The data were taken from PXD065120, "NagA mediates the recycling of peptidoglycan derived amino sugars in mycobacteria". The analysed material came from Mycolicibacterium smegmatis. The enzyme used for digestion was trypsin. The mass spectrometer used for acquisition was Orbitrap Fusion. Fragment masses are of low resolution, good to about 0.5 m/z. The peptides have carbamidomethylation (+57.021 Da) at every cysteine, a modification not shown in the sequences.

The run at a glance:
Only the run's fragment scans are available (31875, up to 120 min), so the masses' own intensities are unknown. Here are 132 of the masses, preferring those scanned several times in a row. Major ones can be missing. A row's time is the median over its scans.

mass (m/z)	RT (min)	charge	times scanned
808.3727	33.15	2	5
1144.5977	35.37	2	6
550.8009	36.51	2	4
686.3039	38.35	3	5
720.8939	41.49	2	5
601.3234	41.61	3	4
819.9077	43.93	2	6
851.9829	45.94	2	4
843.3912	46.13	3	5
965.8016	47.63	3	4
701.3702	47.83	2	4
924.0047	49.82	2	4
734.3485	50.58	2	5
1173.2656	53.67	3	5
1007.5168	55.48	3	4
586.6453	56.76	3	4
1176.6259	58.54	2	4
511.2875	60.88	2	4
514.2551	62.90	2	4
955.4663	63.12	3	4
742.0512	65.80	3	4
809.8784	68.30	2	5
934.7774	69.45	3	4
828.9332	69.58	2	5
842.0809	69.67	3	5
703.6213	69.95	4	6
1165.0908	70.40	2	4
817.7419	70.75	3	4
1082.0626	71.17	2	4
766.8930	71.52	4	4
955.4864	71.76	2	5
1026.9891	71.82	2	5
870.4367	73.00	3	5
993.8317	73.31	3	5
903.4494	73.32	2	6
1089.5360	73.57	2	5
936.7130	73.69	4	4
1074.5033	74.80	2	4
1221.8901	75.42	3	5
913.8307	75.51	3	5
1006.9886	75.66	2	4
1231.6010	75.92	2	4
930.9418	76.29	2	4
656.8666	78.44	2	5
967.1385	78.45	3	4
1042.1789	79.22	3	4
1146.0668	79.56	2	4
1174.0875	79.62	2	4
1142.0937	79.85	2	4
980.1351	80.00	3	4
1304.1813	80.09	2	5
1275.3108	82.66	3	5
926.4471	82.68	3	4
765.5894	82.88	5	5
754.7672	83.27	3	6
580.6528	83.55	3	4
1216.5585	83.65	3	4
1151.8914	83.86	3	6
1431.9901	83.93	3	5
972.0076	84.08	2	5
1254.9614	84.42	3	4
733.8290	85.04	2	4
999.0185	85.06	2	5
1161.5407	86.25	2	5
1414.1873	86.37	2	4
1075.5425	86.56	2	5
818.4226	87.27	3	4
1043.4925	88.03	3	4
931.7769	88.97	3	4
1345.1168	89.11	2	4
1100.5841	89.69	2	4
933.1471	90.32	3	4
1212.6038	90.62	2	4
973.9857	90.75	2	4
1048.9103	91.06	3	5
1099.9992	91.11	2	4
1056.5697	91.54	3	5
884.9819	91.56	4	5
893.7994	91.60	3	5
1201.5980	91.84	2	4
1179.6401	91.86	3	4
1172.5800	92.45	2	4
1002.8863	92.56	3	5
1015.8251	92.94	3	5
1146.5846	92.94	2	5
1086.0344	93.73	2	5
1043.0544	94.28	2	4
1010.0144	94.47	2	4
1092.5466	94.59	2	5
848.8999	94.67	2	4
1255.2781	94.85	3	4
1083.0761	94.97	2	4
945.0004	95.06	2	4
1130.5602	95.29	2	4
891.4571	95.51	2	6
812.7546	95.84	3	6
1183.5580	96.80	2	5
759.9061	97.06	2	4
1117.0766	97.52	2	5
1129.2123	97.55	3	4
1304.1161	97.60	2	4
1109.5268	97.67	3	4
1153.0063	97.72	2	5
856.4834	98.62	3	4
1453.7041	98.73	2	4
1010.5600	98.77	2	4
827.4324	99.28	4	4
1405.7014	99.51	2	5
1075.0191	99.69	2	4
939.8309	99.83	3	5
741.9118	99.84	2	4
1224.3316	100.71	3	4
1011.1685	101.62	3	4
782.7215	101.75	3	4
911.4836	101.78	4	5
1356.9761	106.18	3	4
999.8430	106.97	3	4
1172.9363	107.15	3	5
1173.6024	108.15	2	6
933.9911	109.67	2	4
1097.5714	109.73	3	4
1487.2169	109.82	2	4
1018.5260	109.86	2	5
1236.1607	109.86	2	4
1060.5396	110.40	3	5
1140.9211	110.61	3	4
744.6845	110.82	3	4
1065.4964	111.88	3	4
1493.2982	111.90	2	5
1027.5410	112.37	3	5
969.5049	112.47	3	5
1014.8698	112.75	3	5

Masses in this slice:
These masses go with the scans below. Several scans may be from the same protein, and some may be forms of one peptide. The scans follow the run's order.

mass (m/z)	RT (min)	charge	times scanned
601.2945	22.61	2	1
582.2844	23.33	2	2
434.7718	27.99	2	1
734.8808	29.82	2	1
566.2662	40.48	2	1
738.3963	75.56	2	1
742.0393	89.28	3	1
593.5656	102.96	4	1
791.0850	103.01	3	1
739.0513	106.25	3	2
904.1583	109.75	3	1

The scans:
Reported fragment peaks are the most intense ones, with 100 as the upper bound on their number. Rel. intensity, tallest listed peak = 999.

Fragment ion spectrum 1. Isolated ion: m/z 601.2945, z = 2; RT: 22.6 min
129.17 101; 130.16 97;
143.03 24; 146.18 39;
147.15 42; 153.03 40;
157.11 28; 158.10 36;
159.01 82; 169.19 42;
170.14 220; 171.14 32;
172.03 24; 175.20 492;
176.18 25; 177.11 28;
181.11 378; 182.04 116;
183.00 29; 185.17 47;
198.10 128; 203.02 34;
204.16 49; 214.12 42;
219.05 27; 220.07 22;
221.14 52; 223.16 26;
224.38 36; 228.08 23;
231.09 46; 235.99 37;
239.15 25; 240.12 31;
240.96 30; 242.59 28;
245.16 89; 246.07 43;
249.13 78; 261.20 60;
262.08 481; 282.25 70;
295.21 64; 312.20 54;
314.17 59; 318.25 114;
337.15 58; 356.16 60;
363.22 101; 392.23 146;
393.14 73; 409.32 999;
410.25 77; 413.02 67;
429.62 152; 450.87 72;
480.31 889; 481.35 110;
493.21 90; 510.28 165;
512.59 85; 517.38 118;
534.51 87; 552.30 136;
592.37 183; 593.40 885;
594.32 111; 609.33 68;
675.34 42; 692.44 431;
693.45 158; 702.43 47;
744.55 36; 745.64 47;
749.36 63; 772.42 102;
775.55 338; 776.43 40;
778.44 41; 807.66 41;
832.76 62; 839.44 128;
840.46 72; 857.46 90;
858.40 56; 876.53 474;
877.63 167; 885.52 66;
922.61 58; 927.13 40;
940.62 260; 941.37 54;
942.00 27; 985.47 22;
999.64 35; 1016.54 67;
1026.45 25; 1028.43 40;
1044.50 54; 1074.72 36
Peptide: NM[Oxidation]TM[Oxidation]VLAPHR [high]
Source protein: Translation initiation factor IF-3 (infC, I7GC56)
Ions assigned: y1 (175.20), y2 (312.20), y3 (409.32), y4 (480.31), y5 (593.40), y6 (692.44), y7 (839.44), y8 (940.62), b2 (262.08), b3 (363.22), b4 (510.28), b5 (609.33), y1-H2O (157.11), y1-NH3 (158.10), y2-NH3 (295.21), y3-NH3 (392.23), y8-H2O (922.61), b2-NH3 (245.16), b4-NH3 (493.21), prec-H2O++ (592.37), y3 13C (410.25), y4 13C (481.35), y5 13C (594.32), y6 13C (693.45), y7 13C (840.46)

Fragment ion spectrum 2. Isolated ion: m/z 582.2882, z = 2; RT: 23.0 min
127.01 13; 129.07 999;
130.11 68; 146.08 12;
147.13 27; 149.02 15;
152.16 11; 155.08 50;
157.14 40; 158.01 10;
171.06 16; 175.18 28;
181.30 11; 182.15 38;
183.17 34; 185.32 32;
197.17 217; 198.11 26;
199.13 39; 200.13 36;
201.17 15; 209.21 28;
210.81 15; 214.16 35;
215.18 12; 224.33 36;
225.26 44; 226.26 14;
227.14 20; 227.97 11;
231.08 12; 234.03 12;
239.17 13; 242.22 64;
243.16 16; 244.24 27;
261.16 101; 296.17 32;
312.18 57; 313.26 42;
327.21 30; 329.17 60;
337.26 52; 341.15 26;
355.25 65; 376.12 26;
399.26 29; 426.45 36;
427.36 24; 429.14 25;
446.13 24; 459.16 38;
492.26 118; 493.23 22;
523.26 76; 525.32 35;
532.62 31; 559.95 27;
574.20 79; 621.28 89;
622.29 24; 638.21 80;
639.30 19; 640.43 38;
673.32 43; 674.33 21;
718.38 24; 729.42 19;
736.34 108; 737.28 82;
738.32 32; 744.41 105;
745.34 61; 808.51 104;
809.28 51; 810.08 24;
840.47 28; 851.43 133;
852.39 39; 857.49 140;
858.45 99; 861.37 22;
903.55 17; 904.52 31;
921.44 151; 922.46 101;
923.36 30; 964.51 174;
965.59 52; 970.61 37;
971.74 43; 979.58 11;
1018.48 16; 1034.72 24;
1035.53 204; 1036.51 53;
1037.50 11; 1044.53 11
Peptide: KAIDDEYPGR [high]
Source protein: Trehalose synthase/amylase TreS (treS, A0R6E0)
Ions assigned: y1 (175.18), y3 (329.17), y4 (492.26), y5 (621.28), y6 (736.34), y7 (851.43), y8 (964.51), y9 (1035.53), b3 (313.26), y1-H2O (157.14), y2-H2O (214.16), y3-NH3 (312.18), y6-H2O (718.38), b2-H2O (182.15), b3-NH3 (296.17), b5-H2O (525.32), y4 13C (493.23), y5 13C (622.29), y7 13C (852.39), y8 13C (965.59), y9 13C (1036.51)

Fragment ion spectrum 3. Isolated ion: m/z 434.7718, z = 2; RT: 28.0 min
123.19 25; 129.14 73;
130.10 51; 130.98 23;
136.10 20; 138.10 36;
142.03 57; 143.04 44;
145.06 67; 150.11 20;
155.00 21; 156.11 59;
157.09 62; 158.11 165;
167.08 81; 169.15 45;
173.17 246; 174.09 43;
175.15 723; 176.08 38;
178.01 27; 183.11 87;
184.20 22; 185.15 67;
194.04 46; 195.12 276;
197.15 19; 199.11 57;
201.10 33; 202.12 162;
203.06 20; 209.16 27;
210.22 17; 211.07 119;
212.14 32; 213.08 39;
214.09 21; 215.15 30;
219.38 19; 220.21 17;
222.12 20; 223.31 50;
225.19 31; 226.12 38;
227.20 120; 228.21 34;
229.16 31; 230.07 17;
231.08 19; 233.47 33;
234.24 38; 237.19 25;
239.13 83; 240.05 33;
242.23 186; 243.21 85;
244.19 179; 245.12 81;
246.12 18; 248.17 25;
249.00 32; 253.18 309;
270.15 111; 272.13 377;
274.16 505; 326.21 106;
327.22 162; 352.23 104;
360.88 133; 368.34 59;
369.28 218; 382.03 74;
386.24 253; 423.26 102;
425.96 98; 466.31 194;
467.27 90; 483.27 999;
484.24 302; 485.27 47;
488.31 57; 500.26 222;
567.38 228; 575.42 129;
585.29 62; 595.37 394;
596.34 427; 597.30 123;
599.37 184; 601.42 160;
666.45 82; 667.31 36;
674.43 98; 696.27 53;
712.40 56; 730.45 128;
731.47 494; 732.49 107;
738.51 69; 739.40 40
Peptide: IRVPEVR [high]
Source protein: Translation initiation factor IF-3 (infC, I7GC56)
Ions assigned: y1 (175.15), y2 (274.16), y4 (500.26), y5 (599.37), b2 (270.15), b3 (369.28), b4 (466.31), b5 (595.37), y1-H2O (157.09), y1-NH3 (158.11), y3-NH3 (386.24), y4-NH3 (483.27), b2-NH3 (253.18), b3-NH3 (352.23), a2 (242.23), a5 (567.38), a6 (666.45), prec-H2O++ (425.96), y4-NH3 13C (484.24)

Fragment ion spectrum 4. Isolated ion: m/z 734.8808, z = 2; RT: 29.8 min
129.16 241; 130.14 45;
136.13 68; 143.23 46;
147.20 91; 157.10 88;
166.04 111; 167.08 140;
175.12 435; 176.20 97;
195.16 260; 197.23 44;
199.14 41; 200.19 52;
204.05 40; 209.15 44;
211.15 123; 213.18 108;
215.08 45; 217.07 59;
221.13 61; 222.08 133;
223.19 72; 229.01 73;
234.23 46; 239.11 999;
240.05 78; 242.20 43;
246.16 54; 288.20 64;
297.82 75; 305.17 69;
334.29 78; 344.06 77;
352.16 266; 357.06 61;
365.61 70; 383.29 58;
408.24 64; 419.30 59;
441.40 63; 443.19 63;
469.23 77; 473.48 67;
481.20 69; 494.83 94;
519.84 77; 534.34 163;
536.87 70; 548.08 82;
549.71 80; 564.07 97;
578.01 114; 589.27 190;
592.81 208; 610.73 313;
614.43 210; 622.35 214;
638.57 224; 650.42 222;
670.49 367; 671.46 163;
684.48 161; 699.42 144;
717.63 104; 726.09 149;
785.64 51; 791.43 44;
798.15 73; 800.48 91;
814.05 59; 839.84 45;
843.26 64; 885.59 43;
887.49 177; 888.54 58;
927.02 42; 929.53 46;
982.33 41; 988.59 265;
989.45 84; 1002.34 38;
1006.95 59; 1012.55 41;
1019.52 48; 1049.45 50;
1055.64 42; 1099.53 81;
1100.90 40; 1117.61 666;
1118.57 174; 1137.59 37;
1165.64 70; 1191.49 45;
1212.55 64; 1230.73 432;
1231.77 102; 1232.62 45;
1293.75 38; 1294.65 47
Peptide: THLETSHEFIVR [high]
Source protein: Transcriptional regulator, GntR family (MSMEI_6699, I7FPB3)
Ions assigned: y1 (175.12), y4 (534.34), y6 (800.48), y7 (887.49), y8 (988.59), y8++ (494.83), y9 (1117.61), y10 (1230.73), y11++ (684.48), b2 (239.11), b3 (352.16), b4 (481.20), b11 (1294.65), y1-H2O (157.10), y9-H2O (1099.53), y10-H2O (1212.55), b2-H2O (221.13), b2-NH3 (222.08), b3-H2O (334.29), a2 (211.15), prec-H2O++ (726.09), y7 13C (888.54), y8 13C (989.45), y9 13C (1118.57), y10 13C (1231.77)

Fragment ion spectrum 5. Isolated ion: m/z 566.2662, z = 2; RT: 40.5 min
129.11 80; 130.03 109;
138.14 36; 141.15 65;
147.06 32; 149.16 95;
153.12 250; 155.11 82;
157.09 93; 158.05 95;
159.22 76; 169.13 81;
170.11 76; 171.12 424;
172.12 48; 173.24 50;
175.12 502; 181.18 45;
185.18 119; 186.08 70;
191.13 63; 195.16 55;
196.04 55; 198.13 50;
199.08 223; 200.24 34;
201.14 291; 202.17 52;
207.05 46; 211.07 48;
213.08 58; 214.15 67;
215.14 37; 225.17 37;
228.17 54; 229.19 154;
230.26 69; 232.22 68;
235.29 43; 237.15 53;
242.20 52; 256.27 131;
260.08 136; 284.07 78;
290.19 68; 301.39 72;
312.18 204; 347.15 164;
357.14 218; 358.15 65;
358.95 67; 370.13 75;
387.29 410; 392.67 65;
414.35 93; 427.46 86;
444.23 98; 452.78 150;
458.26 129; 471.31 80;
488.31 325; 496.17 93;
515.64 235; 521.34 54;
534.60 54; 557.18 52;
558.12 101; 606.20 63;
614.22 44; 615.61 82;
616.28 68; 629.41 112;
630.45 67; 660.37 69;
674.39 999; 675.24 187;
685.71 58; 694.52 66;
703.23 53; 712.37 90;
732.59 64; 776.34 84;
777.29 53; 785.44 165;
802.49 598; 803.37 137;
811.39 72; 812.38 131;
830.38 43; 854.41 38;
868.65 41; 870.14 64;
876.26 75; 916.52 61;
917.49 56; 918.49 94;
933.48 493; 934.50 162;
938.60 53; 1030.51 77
Peptide: TPMQWTPDR [high]
Source protein: Trehalose synthase/amylase TreS (treS, A0R6E0)
Ions assigned: y1 (175.12), y2 (290.19), y3 (387.29), y4 (488.31), y5 (674.39), y6 (802.49), y7 (933.48), y8 (1030.51), b2 (199.08), b4 (458.26), y1-H2O (157.09), y1-NH3 (158.05), y4-NH3 (471.31), y6-NH3 (785.44), y7-NH3 (916.52), b2-H2O (181.18), b3-H2O (312.18), a2 (171.12), y5 13C (675.24), y6 13C (803.37), y7 13C (934.50)

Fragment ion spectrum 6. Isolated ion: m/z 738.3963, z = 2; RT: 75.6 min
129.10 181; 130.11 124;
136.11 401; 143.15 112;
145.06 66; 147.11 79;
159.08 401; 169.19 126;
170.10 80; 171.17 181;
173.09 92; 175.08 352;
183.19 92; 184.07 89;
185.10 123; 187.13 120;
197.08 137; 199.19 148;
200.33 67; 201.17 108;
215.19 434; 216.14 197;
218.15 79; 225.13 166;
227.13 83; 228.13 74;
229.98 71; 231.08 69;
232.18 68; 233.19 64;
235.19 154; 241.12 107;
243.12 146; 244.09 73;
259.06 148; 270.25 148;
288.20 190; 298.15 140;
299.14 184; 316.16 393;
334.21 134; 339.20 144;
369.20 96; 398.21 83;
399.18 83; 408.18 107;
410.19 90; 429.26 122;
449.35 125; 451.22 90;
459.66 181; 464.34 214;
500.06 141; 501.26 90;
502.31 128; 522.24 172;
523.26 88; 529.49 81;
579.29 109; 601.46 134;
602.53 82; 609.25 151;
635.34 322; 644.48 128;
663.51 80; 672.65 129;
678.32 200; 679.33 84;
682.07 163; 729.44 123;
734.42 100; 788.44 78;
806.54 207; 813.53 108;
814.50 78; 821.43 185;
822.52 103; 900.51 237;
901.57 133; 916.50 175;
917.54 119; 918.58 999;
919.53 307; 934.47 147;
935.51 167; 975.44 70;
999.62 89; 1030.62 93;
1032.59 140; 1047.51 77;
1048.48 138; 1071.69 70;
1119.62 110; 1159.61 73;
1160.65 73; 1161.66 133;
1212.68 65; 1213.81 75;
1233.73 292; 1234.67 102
Peptide: ELGGSNPSVLAYIR [high]
Source protein: Trehalose synthase/amylase TreS (treS, A0R6E0)
Ions assigned: y1 (175.08), y2 (288.20), y3 (451.22), y4 (522.24), y5 (635.34), y6 (734.42), y7 (821.43), y8 (918.58), y9 (1032.59), y10 (1119.62), y12 (1233.73), b2 (243.12), y8-H2O (900.51), y11-NH3 (1159.61), b2-H2O (225.13), b4-H2O (339.20), a2 (215.19), prec-H2O++ (729.44), imm(Y) (136.11), y7 13C (822.52), y8-H2O 13C (901.57), y8 13C (919.53), y12 13C (1234.67)

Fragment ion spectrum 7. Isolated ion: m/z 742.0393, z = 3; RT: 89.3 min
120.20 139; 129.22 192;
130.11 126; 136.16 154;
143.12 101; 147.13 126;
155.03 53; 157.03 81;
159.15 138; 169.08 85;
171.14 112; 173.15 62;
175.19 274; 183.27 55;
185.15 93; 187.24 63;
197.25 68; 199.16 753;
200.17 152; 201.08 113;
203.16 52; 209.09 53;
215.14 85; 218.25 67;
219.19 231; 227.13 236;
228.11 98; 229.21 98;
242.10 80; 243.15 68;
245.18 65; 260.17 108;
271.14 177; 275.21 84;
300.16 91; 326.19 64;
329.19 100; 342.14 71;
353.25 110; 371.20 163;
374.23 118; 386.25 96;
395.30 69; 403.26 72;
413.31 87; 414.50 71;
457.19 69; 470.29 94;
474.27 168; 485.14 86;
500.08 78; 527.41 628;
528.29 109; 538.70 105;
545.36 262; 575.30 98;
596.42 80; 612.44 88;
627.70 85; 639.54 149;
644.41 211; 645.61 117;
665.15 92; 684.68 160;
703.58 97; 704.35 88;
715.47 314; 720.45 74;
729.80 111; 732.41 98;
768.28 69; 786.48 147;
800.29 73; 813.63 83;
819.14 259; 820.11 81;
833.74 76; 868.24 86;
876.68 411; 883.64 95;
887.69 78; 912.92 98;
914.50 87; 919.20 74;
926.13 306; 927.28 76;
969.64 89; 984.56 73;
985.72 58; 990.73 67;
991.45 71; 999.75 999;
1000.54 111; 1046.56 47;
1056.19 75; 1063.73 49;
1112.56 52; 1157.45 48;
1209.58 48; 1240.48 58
Peptide: IIFVDTEESNWTFDPVRR [high]
Source protein: Trehalose synthase/amylase TreS (treS, A0R6E0)
Ions assigned: y1 (175.19), y4 (527.41), y6++ (395.30), y10++ (639.54), y13++ (819.14), y14++ (876.68), y15++ (926.13), y16++ (999.75), y17++ (1056.19), b2 (227.13), b3 (374.23), y3-NH3 (413.31), a2 (199.16), imm(F) (120.20), imm(W) (159.15), y4 13C (528.29)

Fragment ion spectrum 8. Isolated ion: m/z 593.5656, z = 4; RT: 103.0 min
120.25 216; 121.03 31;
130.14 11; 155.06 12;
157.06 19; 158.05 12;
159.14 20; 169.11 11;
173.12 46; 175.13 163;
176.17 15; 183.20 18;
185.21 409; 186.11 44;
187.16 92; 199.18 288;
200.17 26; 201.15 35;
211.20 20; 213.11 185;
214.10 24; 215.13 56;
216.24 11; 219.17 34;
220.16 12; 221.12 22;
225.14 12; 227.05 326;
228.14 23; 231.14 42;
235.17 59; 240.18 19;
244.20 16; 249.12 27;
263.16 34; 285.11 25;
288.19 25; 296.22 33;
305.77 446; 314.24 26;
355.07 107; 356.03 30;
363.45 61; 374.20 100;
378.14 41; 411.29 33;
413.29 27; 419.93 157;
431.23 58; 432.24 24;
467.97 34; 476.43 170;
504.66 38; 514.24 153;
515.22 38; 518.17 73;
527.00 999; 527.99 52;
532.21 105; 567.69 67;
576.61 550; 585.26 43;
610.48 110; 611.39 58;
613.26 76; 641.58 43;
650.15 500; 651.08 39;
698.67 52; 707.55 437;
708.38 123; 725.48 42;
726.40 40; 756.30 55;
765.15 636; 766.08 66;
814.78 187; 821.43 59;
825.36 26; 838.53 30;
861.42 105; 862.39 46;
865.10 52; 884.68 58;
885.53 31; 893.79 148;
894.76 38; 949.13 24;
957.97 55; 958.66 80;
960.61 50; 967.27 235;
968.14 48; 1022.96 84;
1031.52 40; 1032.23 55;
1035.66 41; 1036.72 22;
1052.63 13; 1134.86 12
Peptide: VLPEFGTVDDFVTLLDAAHRR [high]
Source protein: Trehalose synthase/amylase TreS (treS, A0R6E0)
Ions assigned: y1 (175.13), y5 (610.48), y5++ (305.77), y6 (725.48), y7 (838.53), y7++ (419.93), y8++ (476.43), y9++ (527.00), y10++ (576.61), y11++ (650.15), y12++ (707.55), y13++ (765.15), y14++ (814.78), y15++ (865.10), y16++ (893.79), y17++ (967.27), y18++ (1031.52), b2 (213.11), a2 (185.21), y18-H2O++ or y18-NH3++ (1022.96), imm(F) (120.25), y5 13C (611.39)

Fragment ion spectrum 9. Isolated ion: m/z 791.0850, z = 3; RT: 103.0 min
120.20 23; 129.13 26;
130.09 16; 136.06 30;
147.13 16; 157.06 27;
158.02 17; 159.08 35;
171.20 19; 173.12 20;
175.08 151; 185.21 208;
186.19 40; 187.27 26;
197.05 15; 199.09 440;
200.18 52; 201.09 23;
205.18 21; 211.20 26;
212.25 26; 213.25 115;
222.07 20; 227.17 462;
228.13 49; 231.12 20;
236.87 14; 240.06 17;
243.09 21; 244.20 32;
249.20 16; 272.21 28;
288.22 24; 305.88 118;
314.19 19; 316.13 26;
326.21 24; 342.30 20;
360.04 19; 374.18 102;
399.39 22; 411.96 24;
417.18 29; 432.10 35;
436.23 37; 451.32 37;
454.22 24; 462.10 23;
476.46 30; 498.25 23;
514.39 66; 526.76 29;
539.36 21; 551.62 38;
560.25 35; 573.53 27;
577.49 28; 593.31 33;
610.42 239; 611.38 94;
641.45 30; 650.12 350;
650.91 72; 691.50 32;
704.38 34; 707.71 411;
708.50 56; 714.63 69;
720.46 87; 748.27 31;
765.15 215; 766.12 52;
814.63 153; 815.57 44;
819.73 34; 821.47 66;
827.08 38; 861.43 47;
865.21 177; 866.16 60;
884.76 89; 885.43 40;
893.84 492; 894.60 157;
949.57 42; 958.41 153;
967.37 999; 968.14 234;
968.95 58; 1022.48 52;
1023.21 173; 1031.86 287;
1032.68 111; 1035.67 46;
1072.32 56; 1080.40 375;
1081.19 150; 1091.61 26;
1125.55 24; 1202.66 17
Same neutral mass as scan 8, at another charge and at about the same time. The peaks in common include that scan's y11++, y12++, y13++, y14++, y15++, y16++, y17++ and y18++.
Peptide: VLPEFGTVDDFVTLLDAAHRR [high]
Source protein: Trehalose synthase/amylase TreS (treS, A0R6E0)
Ions assigned: y1 (175.08), y4 (539.36), y5 (610.42), y5++ (305.88), y11++ (650.12), y12++ (707.71), y13++ (765.15), y14++ (814.63), y15++ (865.21), y16++ (893.84), y17++ (967.37), y18++ (1031.86), y19++ (1080.40), y19+++ (720.46), b2 (213.25), b9 (958.41), y7-NH3 (821.47), y16-H2O++ (884.76), a2 (185.21), imm(F) (120.20), y5 13C (611.38)

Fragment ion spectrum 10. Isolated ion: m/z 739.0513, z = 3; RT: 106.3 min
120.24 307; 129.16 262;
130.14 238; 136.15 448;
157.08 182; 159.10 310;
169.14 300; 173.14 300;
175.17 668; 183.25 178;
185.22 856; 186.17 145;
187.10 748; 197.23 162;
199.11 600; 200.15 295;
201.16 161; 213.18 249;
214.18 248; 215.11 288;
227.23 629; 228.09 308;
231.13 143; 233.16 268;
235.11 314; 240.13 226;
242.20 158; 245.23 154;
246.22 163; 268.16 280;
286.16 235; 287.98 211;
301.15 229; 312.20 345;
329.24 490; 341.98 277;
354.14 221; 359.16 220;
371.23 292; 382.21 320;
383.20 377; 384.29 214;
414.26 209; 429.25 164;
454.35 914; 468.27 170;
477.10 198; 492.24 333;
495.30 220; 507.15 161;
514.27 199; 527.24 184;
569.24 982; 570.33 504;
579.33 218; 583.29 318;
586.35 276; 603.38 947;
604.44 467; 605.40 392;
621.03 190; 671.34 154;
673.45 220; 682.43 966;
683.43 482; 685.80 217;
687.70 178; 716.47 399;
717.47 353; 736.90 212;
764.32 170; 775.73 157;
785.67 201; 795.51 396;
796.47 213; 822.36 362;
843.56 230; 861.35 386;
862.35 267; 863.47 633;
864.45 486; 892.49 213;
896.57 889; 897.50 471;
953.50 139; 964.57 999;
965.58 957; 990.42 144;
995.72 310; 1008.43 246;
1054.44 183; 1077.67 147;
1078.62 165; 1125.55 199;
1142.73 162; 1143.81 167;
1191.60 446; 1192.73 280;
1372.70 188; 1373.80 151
Against scan 9, this peptide measures about 156.10 Da lighter. The peaks in common include that scan's b2 and y1. Shifted by that mass, divided by the ion's charge: that scan's y4 to 383.20 (y3 here), y5 to 454.35 (y4 here), y18++ to 953.50 (y17++ here).
Peptide: VLPEFGTVDDFVTLLDAAHR [high]
Source protein: Trehalose synthase/amylase TreS (treS, A0R6E0)
Ions assigned: y1 (175.17), y2 (312.20), y3 (383.20), y4 (454.35), y5 (569.24), y6 (682.43), y6++ (341.98), y7 (795.51), y8 (896.57), y9 (995.72), y10 (1142.73), y12 (1372.70), y17++ (953.50), b2 (213.18), b5 (586.35), b8 (843.56), a2 (185.22), imm(F) (120.24), y6 13C (683.43), y7 13C (796.47), y8 13C (897.50), y12 13C (1373.80)

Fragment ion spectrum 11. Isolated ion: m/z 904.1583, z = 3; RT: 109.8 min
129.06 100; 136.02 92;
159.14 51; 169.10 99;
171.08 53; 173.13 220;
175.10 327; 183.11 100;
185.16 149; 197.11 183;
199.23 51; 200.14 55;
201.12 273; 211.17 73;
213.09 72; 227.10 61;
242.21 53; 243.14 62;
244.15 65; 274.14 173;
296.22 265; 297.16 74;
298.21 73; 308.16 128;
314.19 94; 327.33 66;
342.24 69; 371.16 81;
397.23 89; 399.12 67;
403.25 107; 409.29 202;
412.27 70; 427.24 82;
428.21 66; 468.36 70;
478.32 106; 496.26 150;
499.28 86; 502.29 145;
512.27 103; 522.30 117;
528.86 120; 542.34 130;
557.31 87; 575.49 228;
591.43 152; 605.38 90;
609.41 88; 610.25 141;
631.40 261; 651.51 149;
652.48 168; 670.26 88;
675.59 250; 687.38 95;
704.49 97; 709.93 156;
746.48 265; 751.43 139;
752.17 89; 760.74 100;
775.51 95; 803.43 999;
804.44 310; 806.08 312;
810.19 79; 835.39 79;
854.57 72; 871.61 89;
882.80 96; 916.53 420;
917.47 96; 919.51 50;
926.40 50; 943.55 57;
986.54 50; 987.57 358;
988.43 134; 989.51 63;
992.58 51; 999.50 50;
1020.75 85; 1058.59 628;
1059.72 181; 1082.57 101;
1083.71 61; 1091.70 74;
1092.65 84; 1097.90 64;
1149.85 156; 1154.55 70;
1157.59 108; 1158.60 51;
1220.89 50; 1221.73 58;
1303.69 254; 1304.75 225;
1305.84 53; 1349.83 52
Peptide: FPISEILAQTPPIPDTAQWGIFLR [fairly high]
Source protein: Trehalose synthase/amylase TreS (treS, A0R6E0)
Ions assigned: y1 (175.10), y5 (605.38), y7 (919.51), y9 (1091.70), y11 (1303.69), y11++ (652.48), y14++ (806.08), b6 (687.38), b8 (871.61), b9 (999.50), b13++ (704.49), b2-H2O (227.10), b4-H2O (427.24), imm(W) (159.14), y11 13C (1304.75)

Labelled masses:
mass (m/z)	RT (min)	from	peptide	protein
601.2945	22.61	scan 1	NM[Oxidation]TM[Oxidation]VLAPHR	infC
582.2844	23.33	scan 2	KAIDDEYPGR	treS
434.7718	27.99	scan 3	IRVPEVR	infC
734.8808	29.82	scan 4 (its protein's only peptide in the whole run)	THLETSHEFIVR	Transcriptional regulator, GntR family (I7FPB3) (rests on one peptide)
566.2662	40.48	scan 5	TPMQWTPDR	treS
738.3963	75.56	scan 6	ELGGSNPSVLAYIR	treS
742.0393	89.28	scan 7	IIFVDTEESNWTFDPVRR	treS
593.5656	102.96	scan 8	VLPEFGTVDDFVTLLDAAHRR	treS
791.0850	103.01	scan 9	VLPEFGTVDDFVTLLDAAHRR	treS
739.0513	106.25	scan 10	VLPEFGTVDDFVTLLDAAHR	treS
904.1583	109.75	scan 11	FPISEILAQTPPIPDTAQWGIFLR	treS

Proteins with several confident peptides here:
- Scans 1 and 3: 2 peptides of Translation initiation factor IF-3 (infC, I7GC56). These scans cover residues 100-106 and 249-258 of its 283 residues.
- Scans 2, 5, 6, 7, 8, 9, 10 and 11: 7 peptides of Trehalose synthase/amylase TreS (treS, A0R6E0). These scans cover residues 101-121, 170-187, 258-267, 316-339, 426-434 and 497-510 of its 593 residues.